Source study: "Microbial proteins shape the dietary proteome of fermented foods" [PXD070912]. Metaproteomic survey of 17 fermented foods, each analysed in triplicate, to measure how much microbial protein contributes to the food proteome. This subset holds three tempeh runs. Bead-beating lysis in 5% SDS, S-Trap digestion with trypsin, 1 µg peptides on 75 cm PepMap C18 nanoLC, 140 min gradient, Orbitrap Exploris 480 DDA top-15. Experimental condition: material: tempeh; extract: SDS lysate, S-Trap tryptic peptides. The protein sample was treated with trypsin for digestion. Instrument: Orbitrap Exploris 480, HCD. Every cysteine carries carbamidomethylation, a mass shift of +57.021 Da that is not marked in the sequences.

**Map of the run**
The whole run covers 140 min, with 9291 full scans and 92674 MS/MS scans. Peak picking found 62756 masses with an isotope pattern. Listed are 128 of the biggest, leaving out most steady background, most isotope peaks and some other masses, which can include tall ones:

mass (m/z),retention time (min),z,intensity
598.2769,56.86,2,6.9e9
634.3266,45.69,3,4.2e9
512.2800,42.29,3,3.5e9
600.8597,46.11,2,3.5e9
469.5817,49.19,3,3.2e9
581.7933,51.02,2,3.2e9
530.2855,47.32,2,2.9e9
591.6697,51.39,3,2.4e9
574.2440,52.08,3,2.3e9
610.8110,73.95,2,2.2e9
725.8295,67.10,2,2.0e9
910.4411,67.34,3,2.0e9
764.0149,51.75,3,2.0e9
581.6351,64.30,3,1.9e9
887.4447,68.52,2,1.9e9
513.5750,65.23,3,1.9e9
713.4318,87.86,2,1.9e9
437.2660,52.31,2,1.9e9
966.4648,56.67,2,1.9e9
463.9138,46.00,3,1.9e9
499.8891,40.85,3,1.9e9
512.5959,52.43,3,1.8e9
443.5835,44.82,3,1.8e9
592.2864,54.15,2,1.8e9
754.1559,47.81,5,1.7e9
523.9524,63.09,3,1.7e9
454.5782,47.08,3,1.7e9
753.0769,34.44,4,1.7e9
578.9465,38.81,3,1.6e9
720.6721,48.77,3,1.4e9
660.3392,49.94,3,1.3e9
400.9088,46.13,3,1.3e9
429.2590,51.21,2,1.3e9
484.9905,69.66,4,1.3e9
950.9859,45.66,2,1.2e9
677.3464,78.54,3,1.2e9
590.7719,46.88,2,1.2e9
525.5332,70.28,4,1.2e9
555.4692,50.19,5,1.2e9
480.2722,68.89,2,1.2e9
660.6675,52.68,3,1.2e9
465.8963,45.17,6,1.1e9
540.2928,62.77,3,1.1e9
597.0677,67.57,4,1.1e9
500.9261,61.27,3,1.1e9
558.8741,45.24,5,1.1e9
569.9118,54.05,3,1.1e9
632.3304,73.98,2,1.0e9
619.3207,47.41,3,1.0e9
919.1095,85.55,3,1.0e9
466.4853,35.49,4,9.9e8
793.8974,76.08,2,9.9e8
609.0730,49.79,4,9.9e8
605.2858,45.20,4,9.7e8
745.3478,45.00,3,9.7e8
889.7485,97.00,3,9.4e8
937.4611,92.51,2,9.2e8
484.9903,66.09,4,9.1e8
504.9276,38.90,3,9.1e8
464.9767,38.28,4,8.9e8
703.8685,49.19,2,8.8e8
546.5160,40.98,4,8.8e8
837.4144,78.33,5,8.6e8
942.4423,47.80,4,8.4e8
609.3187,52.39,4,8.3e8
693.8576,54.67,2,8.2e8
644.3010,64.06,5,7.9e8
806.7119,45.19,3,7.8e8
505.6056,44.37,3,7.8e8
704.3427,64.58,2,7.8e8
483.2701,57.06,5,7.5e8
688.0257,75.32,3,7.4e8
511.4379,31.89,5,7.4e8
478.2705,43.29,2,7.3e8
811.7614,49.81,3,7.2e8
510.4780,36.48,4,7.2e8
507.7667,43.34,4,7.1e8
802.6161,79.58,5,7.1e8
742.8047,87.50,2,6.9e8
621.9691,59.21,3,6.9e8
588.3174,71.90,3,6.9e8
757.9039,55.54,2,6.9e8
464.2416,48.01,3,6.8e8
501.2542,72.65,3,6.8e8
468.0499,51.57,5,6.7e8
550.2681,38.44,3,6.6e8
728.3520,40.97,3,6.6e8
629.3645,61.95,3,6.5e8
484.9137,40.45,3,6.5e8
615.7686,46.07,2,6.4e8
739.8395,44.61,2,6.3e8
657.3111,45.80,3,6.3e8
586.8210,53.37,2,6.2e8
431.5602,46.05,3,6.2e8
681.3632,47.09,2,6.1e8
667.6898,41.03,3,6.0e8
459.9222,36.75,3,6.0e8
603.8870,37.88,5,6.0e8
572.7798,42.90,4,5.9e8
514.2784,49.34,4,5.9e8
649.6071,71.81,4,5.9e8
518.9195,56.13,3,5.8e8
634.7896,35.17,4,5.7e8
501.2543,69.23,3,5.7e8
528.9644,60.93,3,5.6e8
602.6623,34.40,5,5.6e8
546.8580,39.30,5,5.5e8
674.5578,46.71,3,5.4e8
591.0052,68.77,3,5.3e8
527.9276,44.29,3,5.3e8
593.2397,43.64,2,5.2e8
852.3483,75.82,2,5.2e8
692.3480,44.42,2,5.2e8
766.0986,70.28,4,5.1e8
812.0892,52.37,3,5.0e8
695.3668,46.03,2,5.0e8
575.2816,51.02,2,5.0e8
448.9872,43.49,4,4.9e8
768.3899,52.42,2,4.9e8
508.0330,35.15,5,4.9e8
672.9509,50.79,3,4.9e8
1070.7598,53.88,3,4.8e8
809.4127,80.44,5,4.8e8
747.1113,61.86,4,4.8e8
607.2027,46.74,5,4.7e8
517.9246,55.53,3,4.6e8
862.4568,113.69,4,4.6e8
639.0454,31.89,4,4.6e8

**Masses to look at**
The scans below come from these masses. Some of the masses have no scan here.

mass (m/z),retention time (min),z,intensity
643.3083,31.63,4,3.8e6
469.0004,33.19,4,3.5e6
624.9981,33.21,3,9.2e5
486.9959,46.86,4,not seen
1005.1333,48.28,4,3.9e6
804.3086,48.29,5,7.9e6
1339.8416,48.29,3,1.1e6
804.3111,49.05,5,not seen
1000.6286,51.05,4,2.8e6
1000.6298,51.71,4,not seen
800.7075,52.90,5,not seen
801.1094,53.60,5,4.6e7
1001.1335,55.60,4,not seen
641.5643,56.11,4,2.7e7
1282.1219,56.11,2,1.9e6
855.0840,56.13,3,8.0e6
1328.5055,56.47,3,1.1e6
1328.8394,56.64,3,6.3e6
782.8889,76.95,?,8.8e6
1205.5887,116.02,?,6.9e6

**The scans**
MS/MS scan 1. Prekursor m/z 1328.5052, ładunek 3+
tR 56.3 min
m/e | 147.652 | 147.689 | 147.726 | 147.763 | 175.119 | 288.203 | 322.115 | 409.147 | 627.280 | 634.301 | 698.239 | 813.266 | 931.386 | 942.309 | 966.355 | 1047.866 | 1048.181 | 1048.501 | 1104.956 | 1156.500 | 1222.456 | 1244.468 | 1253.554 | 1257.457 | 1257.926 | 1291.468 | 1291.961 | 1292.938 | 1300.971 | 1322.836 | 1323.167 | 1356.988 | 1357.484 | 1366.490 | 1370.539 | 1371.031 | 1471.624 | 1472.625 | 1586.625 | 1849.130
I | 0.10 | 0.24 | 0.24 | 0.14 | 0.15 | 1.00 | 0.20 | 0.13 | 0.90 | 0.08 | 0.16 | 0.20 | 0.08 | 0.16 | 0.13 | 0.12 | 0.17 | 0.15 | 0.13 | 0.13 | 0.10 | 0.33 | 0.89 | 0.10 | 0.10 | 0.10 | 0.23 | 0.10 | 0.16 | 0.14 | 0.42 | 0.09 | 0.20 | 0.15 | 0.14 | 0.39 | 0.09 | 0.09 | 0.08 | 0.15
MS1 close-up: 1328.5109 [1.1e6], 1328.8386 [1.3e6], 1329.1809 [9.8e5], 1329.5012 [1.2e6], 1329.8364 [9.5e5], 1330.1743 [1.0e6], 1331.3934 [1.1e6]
Call: S[Dehydrated]DHSSSDDESSKPCCDLCMCTASMPPQCHCADIR, probability 20%; else SD[Dehydrated]HSSSDDESSKPCCDLCMCTASMPPQCHCADIR, probability 10%
Labelled peaks under the best match:
y1: 175.119
y2: 288.203
b3: 322.115
b4: 409.147
y10(2+): 627.280
y5: 634.301
b7: 698.239
b8: 813.266
y7: 931.386
b9: 942.309
y9: 1156.500
b12: 1244.468
y10: 1253.554
precursor-NH3(3+): 1322.836
precursor-NH3(3+) 13C: 1323.167
y12: 1471.624
y12 13C: 1472.625

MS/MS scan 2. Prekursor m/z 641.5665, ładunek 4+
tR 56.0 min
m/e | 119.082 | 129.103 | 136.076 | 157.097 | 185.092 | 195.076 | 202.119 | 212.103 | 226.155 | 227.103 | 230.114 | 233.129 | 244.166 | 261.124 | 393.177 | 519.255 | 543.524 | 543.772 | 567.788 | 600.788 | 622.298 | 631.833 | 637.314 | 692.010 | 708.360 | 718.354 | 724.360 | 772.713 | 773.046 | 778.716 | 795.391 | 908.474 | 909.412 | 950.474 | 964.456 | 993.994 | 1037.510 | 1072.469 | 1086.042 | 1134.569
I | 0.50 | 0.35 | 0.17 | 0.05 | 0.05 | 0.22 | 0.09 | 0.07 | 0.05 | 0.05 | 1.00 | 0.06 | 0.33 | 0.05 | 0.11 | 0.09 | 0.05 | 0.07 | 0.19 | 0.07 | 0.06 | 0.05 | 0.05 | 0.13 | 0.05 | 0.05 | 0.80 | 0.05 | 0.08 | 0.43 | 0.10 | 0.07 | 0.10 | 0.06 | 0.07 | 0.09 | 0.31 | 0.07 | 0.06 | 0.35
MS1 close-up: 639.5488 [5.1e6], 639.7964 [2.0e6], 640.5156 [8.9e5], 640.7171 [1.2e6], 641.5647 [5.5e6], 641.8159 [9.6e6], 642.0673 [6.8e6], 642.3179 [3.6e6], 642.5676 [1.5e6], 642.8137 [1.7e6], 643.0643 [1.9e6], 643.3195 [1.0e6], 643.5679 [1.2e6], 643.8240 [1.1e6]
Call: TQYPSSGSHDQLKPELSFSTEPK, probability 99%
Labelled peaks:
y1-H2O: 129.103
imm(Y): 136.076
internal PS-CO: 157.097
internal PS: 185.092
a2: 202.119
b2-H2O: 212.103
y2-H2O: 226.155
internal PE: 227.103
b2: 230.114
internal YP-CO: 233.129
y2: 244.166
internal YP: 261.124
b3: 393.177
y20(4+): 543.524
y20(4+) 13C: 543.772
y10(2+): 567.788
y11(2+): 631.833
precursor-NH3(4+): 637.314
y19(3+): 692.010
y6: 708.360
y20(3+): 724.360
y21(3+): 778.716
y7: 795.391
y8: 908.474
y17(2+): 950.474
y18(2+): 993.994
y9: 1037.510
y20(2+): 1086.042
y10: 1134.569

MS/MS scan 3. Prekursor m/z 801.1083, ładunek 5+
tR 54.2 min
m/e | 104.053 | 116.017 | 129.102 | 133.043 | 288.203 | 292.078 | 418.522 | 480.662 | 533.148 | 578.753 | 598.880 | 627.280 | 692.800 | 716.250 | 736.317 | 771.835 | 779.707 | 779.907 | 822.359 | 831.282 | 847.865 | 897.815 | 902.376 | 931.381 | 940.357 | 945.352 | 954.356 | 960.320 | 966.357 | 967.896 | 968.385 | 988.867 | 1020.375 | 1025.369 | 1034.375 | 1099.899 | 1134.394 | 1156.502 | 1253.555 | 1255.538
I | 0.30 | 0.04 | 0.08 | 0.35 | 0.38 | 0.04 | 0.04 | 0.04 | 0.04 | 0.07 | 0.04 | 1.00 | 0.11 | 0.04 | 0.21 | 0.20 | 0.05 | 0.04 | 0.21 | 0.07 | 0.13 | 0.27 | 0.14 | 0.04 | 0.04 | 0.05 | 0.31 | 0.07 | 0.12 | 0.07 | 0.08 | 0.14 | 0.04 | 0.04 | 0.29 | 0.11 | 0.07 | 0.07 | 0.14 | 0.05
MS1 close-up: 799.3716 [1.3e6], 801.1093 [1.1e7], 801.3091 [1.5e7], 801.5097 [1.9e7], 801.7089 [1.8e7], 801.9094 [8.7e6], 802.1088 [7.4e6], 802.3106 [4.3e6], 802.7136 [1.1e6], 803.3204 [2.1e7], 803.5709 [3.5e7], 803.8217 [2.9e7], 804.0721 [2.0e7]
Call: SDHSSSDDESSKPCCDLCMCTASMPPQCHCADIR, probability 90%
Labelled peaks:
imm(M): 104.053
imm(C(cam)): 133.043
y2: 288.203
internal CM: 292.078
y10(3+): 418.522
b9(2+): 480.662
internal PCCD: 533.148
y9(2+): 578.753
b16(3+): 598.880
y10(2+): 627.280
y11(2+): 692.800
b7: 716.250
y12(2+): 736.317
y13(2+): 771.835
y14(2+): 822.359
b8: 831.282
b16(2+): 897.815
y15(2+): 902.376
y7: 931.381
b17-H2O(2+): 945.352
b17(2+): 954.356
b9: 960.320
y16(2+): 967.896
b18-H2O(2+): 1025.369
b18(2+): 1034.375
b19(2+): 1099.899
b11: 1134.394
y9: 1156.502
y10: 1253.555

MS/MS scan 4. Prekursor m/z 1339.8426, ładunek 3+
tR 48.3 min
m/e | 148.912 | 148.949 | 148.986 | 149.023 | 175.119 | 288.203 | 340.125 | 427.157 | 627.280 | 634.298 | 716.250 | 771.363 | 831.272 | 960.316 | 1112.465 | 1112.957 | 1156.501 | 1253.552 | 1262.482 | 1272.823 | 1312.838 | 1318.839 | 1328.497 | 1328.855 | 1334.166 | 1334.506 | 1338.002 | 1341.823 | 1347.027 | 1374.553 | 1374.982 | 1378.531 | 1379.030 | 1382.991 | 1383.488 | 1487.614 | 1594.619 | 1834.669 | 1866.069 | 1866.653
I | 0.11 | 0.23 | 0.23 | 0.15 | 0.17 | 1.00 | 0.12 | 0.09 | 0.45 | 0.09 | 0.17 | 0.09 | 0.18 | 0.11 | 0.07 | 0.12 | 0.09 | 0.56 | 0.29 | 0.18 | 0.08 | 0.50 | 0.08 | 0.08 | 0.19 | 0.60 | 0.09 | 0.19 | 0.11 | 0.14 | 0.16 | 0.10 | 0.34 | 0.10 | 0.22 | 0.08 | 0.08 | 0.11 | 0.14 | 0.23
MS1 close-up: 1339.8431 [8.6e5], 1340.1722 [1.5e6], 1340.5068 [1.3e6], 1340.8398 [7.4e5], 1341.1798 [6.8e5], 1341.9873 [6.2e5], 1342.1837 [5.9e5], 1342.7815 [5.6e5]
Compared with scan 3, this peptide measures about 16.00 Da heavier. The peaks in common include scan 3's b7, b8, b9, y2, y9, y10 and y10(2+).
Call: SDHSSSDDESSKPCCDLCMCTASM[Oxidation]PPQCHCADIR, probability 70%; else SDHSSSDDESSKPCCDLCM[Oxidation]CTASMPPQCHCADIR, probability 15%
Labelled peaks under the best match:
y1: 175.119
y2: 288.203
b3: 340.125
b4: 427.157
y10(2+): 627.280
y5: 634.298
b7: 716.250
y6: 771.363
b8: 831.272
b9: 960.316
y9: 1156.501
y10: 1253.552
b12: 1262.482
precursor-NH3(3+): 1334.166
precursor-NH3(3+) 13C: 1334.506
y22(2+): 1378.531
b24(2+): 1382.991
b24(2+) 13C: 1383.488
y12: 1487.614

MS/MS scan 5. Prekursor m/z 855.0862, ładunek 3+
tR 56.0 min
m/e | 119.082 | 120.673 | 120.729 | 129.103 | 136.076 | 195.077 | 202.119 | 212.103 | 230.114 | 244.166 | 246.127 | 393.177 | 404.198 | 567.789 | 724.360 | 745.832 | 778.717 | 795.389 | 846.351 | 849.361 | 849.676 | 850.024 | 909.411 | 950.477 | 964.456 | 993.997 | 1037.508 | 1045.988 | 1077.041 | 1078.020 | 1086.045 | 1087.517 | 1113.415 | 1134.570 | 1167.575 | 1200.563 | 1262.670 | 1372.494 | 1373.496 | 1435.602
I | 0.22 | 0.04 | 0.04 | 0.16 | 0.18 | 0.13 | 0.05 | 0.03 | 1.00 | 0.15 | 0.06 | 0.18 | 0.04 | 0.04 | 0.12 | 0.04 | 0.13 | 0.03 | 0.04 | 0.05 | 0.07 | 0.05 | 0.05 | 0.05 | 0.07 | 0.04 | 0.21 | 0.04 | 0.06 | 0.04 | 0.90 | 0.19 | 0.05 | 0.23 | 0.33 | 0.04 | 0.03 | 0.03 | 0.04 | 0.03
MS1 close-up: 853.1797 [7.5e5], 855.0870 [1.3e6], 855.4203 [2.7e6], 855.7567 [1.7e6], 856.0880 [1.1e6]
The same neutral mass as scan 2, at another charge and at about the same time. Shared peaks include that scan's y9, y10, y10(2+), y17(2+), y18(2+), y20(2+), y20(3+) and y21(3+).
Call: TQYPSSGSHDQLKPELSFSTEPK, probability 90%
Labelled peaks:
y1-H2O: 129.103
imm(Y): 136.076
a2: 202.119
b2-H2O: 212.103
b2: 230.114
y2: 244.166
b3: 393.177
y10(2+): 567.789
y20(3+): 724.360
y21(3+): 778.717
y7: 795.389
y17(2+): 950.477
y18(2+): 993.997
y9: 1037.508
y20(2+): 1086.045
b20-NH3(2+): 1087.517
y10: 1134.570
y21(2+): 1167.575
b22-NH3(2+): 1200.563
y11: 1262.670

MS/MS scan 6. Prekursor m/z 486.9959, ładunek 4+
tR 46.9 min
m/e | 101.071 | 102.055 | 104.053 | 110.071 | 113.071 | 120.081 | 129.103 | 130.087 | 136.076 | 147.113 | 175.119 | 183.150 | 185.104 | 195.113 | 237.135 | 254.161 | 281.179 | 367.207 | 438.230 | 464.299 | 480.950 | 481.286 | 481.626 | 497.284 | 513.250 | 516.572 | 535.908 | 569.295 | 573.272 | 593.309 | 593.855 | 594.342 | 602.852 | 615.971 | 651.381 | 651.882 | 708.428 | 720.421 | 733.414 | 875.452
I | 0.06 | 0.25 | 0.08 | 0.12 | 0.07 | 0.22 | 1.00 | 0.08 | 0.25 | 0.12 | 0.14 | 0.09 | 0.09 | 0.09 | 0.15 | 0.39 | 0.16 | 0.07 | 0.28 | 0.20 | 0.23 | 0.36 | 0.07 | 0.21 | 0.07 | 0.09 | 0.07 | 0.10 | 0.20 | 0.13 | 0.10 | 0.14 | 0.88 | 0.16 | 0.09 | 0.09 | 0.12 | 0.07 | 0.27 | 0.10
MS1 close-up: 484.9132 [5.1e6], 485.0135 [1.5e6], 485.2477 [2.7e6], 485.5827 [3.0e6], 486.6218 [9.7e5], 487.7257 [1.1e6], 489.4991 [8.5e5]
Call: VKLGHVDCDAEKSLMSR, probability 90%
Labelled peaks:
imm(E): 102.055
imm(M): 104.053
imm(H): 110.071
y1: 175.119
y13(3+): 516.572
y15(3+): 573.272
y5: 593.309
y16(3+): 615.971

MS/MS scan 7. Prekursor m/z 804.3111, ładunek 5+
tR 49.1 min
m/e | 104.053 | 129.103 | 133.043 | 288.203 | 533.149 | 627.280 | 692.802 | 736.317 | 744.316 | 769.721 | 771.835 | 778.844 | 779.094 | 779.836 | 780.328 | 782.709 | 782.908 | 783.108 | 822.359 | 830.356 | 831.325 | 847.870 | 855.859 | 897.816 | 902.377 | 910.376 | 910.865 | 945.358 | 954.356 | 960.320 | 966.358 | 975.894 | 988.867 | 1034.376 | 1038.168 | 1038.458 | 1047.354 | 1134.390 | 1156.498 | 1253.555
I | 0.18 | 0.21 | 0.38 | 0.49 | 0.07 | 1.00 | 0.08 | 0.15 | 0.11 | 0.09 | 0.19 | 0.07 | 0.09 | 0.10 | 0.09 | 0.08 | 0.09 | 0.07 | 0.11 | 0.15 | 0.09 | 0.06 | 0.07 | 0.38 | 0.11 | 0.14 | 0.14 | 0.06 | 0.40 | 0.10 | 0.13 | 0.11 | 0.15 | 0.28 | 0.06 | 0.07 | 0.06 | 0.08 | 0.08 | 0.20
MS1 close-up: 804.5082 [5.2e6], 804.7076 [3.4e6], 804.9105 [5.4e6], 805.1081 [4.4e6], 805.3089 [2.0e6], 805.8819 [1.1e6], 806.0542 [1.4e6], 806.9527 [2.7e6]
Relative to scan 3, this peptide measures about 16.01 Da heavier. Recurring here: that scan's y9, y10, y10(2+), y11(2+), y12(2+), y13(2+), y14(2+) and y15(2+). Moved by the same mass, divided by the ion's charge: scan 3's y16(2+) to 975.894.
Call: SDHSSSDDESSKPCCDLCM[Oxidation]CTASMPPQCHCADIR, probability 60%; else SDHSSSDDESSKPCCDLCMCTASM[Oxidation]PPQCHCADIR, probability 30%
Labelled peaks under the best match:
imm(M): 104.053
imm(C(cam)): 133.043
y2: 288.203
internal PCCD: 533.149
y10(2+): 627.280
y11(2+): 692.802
y12(2+): 736.317
y13(2+): 771.835
y14(2+): 822.359
b16(2+): 897.816
y15(2+): 902.377
b17-H2O(2+): 945.358
b17(2+): 954.356
b9: 960.320
y16(2+): 975.894
b18(2+): 1034.376
b10: 1047.354
b11: 1134.390
y9: 1156.498
y10: 1253.555

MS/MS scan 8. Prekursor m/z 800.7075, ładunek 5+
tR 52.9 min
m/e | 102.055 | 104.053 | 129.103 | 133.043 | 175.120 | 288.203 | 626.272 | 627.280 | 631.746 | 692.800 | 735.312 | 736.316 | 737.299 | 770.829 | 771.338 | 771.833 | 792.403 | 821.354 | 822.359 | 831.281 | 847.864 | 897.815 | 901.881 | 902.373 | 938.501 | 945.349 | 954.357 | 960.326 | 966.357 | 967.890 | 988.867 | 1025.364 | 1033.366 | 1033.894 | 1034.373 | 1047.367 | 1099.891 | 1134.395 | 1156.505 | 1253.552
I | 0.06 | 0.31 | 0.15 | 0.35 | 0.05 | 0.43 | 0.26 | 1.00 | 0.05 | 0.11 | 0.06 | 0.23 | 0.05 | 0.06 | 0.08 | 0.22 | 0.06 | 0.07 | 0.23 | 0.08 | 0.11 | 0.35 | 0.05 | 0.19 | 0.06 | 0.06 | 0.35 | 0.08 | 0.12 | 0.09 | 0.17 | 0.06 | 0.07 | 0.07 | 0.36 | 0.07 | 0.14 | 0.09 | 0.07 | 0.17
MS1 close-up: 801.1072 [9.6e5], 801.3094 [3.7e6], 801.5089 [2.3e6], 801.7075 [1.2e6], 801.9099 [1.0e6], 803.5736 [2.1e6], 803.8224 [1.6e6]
Call: SDHSSSDDESSKPCCDLCMCTAS[Dehydrated]M[Oxidation]PPQCHCADIR, probability 40%
Labelled peaks:
imm(E): 102.055
imm(M): 104.053
imm(C(cam)): 133.043
y1: 175.120
y2: 288.203
y10(2+): 627.280
b12(2+): 631.746
y12(2+): 735.312
y13(2+): 770.829
y14(2+): 821.354
b8: 831.281
b16(2+): 897.815
b17-H2O(2+): 945.349
b17(2+): 954.357
b9: 960.326
b18-H2O(2+): 1025.364
b18(2+): 1034.373
b10: 1047.367
b19(2+): 1099.891
b11: 1134.395
y9: 1156.505
y10: 1253.552

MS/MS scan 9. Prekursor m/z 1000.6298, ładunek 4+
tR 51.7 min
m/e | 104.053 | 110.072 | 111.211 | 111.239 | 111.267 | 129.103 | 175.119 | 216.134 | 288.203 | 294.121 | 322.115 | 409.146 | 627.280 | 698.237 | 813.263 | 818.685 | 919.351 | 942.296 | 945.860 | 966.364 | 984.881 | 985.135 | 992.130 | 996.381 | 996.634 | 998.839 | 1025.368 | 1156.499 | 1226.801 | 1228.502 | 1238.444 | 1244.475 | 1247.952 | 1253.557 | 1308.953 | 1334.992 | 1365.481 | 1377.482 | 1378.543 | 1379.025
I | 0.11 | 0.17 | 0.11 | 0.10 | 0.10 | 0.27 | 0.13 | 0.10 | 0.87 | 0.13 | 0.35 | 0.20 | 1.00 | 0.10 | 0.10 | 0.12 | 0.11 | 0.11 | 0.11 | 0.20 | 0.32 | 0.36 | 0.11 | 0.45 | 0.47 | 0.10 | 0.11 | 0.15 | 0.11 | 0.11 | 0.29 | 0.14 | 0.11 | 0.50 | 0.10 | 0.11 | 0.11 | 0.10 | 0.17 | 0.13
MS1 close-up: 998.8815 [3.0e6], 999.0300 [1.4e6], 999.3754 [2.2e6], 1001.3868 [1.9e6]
Call: S[Dehydrated]DHSSSDDESSKPCCDLCM[Oxidation]CTASMPPQCHCADIR, probability 10%; else S[Dehydrated]DHSSSDDESSKPCCDLCMCTASM[Oxidation]PPQCHCADIR, probability 10%; else SD[Dehydrated]HSSSDDESSKPCCDLCM[Oxidation]CTASMPPQCHCADIR, probability 5%
Labelled peaks under the best match:
imm(M): 104.053
imm(H): 110.072
y1: 175.119
internal SK: 216.134
y2: 288.203
a3: 294.121
b3: 322.115
b4: 409.146
y10(2+): 627.280
b7: 698.237
b8: 813.263
y22(3+): 919.351
precursor-NH3(4+): 996.381
precursor-NH3(4+) 13C: 996.634
b18(2+): 1025.368
y9: 1156.499
y31(3+): 1226.801
b12: 1244.475
y10: 1253.557
b24-NH3(2+): 1365.481

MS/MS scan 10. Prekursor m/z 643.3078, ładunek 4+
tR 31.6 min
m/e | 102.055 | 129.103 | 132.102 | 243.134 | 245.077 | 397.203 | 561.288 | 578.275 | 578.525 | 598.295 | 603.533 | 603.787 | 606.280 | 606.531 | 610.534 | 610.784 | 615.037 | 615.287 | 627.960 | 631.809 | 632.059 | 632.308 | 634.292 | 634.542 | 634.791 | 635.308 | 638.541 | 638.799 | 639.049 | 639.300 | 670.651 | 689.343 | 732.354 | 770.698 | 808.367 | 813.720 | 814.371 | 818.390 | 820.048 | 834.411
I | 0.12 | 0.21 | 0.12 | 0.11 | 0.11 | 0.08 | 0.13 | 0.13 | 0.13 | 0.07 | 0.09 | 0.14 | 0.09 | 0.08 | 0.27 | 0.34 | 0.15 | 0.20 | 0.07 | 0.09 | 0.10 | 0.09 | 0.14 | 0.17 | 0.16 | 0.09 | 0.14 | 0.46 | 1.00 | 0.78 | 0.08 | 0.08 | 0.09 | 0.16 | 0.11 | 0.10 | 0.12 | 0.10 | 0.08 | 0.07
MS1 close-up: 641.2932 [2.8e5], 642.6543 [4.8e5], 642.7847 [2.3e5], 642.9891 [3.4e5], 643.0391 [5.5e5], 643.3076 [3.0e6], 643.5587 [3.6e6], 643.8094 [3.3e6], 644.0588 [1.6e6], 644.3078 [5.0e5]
Call: NRDKPAQQEQGKDEQEQGKDEL, probability 90%
Labelled peaks:
imm(E): 102.055
y1: 132.102
y2-H2O: 243.134
internal DE: 245.077
b7-NH3(2+): 397.203
y5: 561.288
b10(2+): 598.295
b16(3+): 627.960
precursor-H2O(4+): 638.799
precursor-NH3(4+): 639.049
precursor-NH3(4+) 13C: 639.300
b17(3+): 670.651
y6: 689.343
b19(3+): 732.354
b20(3+): 770.698
y14-NH3(2+): 808.367
b21(3+): 813.720
y7: 818.390

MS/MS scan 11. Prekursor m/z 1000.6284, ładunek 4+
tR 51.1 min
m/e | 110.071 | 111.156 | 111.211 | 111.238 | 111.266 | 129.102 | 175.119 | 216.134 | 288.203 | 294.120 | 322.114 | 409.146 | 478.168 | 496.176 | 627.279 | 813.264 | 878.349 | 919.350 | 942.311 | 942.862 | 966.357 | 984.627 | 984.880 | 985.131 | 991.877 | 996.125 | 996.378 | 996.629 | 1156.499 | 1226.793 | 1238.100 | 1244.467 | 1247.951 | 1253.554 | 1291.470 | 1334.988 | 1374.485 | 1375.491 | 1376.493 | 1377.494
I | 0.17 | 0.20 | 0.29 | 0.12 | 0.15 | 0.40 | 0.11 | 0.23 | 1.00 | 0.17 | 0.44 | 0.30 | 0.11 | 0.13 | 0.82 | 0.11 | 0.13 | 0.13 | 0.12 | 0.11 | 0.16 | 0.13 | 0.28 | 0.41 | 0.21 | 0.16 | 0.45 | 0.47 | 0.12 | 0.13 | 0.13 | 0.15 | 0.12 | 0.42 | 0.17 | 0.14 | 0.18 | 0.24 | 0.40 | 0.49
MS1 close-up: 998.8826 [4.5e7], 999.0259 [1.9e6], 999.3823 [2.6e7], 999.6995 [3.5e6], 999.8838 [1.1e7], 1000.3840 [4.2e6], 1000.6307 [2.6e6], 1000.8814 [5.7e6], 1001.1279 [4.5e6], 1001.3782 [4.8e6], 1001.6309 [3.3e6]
Call: S[Dehydrated]DHSSSDDESSKPCCDLCM[Oxidation]CTASMPPQCHCADIR, probability 15%; else S[Dehydrated]DHSSSDDESSKPCCDLCMCTASM[Oxidation]PPQCHCADIR, probability 10%; else SD[Dehydrated]HSSSDDESSKPCCDLCMCTASM[Oxidation]PPQCHCADIR, probability 5%
Labelled peaks under the best match:
imm(H): 110.071
y1: 175.119
internal SK: 216.134
y2: 288.203
a3: 294.120
b3: 322.114
b4: 409.146
b5-H2O: 478.168
b5: 496.176
y10(2+): 627.279
b8: 813.264
y22(3+): 919.350
b9: 942.311
precursor-CH4SO(4+): 984.627
precursor-CH4SO(4+) 13C: 984.880
precursor-CH4SO(4+) 13C2: 985.131
precursor-H2O(4+): 996.125
precursor-NH3(4+): 996.378
precursor-NH3(4+) 13C: 996.629
y9: 1156.499
y31(3+): 1226.793
b32(3+): 1238.100
b12: 1244.467
y10: 1253.554

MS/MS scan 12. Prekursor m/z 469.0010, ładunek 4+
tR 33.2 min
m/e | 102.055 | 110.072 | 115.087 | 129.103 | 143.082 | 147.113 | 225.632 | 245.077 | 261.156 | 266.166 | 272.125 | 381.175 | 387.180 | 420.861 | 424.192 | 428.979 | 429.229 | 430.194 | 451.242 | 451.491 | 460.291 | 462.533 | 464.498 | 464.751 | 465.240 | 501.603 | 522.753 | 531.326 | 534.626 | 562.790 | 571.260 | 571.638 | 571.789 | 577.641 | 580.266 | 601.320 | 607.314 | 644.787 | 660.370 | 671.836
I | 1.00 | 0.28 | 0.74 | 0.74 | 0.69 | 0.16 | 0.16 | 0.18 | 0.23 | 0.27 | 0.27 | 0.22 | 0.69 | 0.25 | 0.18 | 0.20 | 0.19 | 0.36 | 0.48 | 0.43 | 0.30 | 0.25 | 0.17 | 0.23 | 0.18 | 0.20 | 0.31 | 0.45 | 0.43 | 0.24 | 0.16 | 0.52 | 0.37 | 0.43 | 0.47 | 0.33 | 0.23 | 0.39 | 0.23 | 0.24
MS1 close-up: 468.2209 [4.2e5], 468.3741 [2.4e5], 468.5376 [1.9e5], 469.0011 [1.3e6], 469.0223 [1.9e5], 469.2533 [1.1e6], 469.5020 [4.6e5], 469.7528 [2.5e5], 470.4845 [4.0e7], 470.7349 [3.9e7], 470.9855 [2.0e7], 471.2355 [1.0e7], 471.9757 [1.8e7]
Call: AAEVKDRAAETAEAAKNK, probability 99%
Labelled peaks:
imm(E): 102.055
a2: 115.087
y1-H2O: 129.103
b2: 143.082
y1: 147.113
y2: 261.156
y5(2+): 266.166
b3: 272.125
y17(4+): 451.242
y17(4+) 13C: 451.491
y4: 460.291
precursor-H2O(4+): 464.498
precursor-H2O(4+) 13C: 464.751
y14(3+): 501.603
y5: 531.326
y15(3+): 534.626
b11-H2O(2+): 562.790
b11(2+): 571.789
y16(3+): 577.641
y17(3+): 601.320
b12(2+): 607.314
y6: 660.370
b13(2+): 671.836

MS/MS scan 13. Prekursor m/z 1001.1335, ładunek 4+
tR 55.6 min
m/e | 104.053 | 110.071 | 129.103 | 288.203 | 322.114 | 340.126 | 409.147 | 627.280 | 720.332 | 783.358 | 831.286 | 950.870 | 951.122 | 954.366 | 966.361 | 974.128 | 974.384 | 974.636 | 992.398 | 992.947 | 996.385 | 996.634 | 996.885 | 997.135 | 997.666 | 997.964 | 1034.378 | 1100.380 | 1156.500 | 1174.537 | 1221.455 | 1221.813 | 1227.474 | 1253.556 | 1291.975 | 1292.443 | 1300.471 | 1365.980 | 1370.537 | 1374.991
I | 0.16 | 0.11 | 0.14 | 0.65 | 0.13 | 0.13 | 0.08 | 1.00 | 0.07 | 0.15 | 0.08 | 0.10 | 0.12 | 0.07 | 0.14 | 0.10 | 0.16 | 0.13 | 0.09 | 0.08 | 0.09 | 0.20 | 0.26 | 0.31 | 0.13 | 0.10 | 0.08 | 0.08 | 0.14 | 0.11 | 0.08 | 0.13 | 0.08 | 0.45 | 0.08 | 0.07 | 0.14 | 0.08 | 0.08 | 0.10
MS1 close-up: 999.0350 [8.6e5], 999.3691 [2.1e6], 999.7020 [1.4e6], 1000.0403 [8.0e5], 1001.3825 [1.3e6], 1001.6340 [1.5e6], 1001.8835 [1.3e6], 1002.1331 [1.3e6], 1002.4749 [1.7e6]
The same neutral mass as scan 3, in a different charge state. Recurring here: that scan's b8, b17(2+), b18(2+), y2, y9, y10 and y10(2+).
Call: SDHSSSDDESSKPCCDLCMCTASMPPQCHCADIR, probability 60%
Labelled peaks:
imm(M): 104.053
imm(H): 110.071
y2: 288.203
b3-H2O: 322.114
b3: 340.126
b4-H2O: 409.147
y10(2+): 627.280
b8: 831.286
b17(2+): 954.366
precursor-H2O(4+): 996.634
precursor-NH3(4+): 996.885
precursor-NH3(4+) 13C: 997.135
b18(2+): 1034.378
y9: 1156.500
y31(3+): 1221.455
y10: 1253.556
b23-H2O(2+): 1300.471
b24-H2O(2+): 1365.980
y22(2+): 1370.537
b24(2+): 1374.991

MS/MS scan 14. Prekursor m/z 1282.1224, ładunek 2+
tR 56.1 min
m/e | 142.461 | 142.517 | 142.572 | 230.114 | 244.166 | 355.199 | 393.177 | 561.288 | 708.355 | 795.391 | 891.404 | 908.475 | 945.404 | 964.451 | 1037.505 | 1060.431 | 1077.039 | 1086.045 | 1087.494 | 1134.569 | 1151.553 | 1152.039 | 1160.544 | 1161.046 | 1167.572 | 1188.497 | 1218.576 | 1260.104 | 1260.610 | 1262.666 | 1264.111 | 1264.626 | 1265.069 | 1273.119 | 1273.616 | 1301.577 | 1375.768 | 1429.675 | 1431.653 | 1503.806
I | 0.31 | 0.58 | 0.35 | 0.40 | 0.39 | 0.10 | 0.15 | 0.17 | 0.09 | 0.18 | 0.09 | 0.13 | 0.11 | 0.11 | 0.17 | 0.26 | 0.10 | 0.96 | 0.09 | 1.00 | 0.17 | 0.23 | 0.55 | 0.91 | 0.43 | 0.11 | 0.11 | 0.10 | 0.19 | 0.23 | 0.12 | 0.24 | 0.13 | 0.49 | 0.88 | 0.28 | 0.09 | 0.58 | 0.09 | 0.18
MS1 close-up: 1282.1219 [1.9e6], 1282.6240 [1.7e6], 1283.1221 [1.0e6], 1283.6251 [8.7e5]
Same neutral mass as scan 5, in a different charge state and at about the same time. Shared peaks include that scan's b3, y2, y7, y9, y10, y11, y20(2+) and y21(2+).
Call: TQYPSSGSHDQLKPELSFSTEPK, probability 99%
Labelled peaks:
b2: 230.114
y2: 244.166
y3-H2O: 355.199
b3: 393.177
y5: 561.288
y6: 708.355
y7: 795.391
y8: 908.475
b9: 945.404
y9: 1037.505
b10: 1060.431
y20-H2O(2+): 1077.039
y20(2+): 1086.045
b20-NH3(2+): 1087.494
y10: 1134.569
b21-NH3(2+): 1152.039
b21(2+): 1160.544
b21(2+) 13C: 1161.046
y21(2+): 1167.572
b11: 1188.497
y11: 1262.666
precursor-H2O(2+): 1273.119
precursor-NH3(2+): 1273.616
b12: 1301.577
b13: 1429.675
y13: 1503.806

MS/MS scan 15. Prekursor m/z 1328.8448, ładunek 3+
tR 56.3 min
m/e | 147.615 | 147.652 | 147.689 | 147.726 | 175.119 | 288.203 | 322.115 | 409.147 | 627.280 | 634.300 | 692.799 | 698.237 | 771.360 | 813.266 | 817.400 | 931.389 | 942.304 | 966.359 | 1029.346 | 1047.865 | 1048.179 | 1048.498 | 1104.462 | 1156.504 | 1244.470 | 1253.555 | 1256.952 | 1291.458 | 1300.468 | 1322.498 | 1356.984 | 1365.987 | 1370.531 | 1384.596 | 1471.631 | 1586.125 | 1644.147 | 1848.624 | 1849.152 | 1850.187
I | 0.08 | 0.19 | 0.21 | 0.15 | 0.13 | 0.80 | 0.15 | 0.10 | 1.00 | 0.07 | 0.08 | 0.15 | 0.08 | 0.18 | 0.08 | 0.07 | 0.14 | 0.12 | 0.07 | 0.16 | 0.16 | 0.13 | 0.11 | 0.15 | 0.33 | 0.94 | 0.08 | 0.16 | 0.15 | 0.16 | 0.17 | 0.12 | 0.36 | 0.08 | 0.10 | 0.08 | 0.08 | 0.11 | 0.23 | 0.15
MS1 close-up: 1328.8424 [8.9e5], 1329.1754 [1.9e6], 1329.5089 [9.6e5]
Call: none found

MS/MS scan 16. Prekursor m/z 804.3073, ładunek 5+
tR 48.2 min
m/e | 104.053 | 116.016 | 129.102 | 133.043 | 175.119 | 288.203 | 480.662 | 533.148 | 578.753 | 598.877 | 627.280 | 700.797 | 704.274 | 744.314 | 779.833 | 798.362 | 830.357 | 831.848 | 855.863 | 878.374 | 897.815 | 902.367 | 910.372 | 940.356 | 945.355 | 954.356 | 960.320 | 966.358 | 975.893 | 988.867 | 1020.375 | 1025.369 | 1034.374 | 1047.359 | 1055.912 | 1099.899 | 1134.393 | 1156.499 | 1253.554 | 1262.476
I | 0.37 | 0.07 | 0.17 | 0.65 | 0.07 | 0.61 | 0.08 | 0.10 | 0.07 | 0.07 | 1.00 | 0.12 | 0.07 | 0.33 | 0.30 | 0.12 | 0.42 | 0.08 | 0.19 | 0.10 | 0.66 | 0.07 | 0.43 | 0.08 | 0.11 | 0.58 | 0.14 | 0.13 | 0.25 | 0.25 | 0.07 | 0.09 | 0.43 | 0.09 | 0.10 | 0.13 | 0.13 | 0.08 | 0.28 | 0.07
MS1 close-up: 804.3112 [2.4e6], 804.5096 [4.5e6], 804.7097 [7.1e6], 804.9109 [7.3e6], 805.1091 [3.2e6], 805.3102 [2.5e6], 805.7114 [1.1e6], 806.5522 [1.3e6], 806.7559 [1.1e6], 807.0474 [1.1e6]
Compared with scan 3, the neutral mass is about 16.00 Da heavier. Shared peaks include that scan's b17(2+), b18(2+), b19(2+), y2, y9, y9(2+), y10 and y10(2+). Shifted by that mass, divided by the ion's charge: that scan's y11(2+) to 700.797, y12(2+) to 744.314, y13(2+) to 779.833, y14(2+) to 830.357, y15(2+) to 910.372.
Call: SDHSSSDDESSKPCCDLCMCTASM[Oxidation]PPQCHCADIR, probability 90%
Labelled peaks:
imm(M): 104.053
imm(C(cam)): 133.043
y1: 175.119
y2: 288.203
b9(2+): 480.662
internal PCCD: 533.148
y9(2+): 578.753
b16(3+): 598.877
y10(2+): 627.280
y11(2+): 700.797
y17(3+): 704.274
y12(2+): 744.314
y13(2+): 779.833
y14-CH4SO(2+): 798.362
y14(2+): 830.357
y15-CH4SO(2+): 878.374
b16(2+): 897.815
y15(2+): 910.372
b17-H2O(2+): 945.355
b17(2+): 954.356
b9: 960.320
y16(2+): 975.893
b18-H2O(2+): 1025.369
b18(2+): 1034.374
b10: 1047.359
y17(2+): 1055.912
b19(2+): 1099.899
b11: 1134.393
y9: 1156.499
y10: 1253.554
b12: 1262.476

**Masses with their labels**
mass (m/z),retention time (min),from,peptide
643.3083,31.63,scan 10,NRDKPAQQEQGKDEQEQGKDEL
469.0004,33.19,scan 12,AAEVKDRAAETAEAAKNK
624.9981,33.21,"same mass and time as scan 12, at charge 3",AAEVKDRAAETAEAAKNK
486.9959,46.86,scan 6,VKLGHVDCDAEKSLMSR
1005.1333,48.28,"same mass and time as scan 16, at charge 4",SDHSSSDDESSKPCCDLCMCTASM[Oxidation]PPQCHCADIR
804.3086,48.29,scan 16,SDHSSSDDESSKPCCDLCMCTASM[Oxidation]PPQCHCADIR
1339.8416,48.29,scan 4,SDHSSSDDESSKPCCDLCMCTASM[Oxidation]PPQCHCADIR (site uncertain)
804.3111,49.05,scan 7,SDHSSSDDESSKPCCDLCM[Oxidation]CTASMPPQCHCADIR (site uncertain)
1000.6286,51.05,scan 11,S[Dehydrated]DHSSSDDESSKPCCDLCM[Oxidation]CTASMPPQCHCADIR (only a guess)
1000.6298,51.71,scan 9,S[Dehydrated]DHSSSDDESSKPCCDLCM[Oxidation]CTASMPPQCHCADIR (only a guess)
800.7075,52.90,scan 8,SDHSSSDDESSKPCCDLCMCTAS[Dehydrated]M[Oxidation]PPQCHCADIR (only a guess)
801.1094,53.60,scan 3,SDHSSSDDESSKPCCDLCMCTASMPPQCHCADIR
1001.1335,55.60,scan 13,SDHSSSDDESSKPCCDLCMCTASMPPQCHCADIR (uncertain)
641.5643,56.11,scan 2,TQYPSSGSHDQLKPELSFSTEPK
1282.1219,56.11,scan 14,TQYPSSGSHDQLKPELSFSTEPK
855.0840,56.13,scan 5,TQYPSSGSHDQLKPELSFSTEPK
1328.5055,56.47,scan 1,S[Dehydrated]DHSSSDDESSKPCCDLCMCTASMPPQCHCADIR (only a guess)
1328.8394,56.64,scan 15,unassigned
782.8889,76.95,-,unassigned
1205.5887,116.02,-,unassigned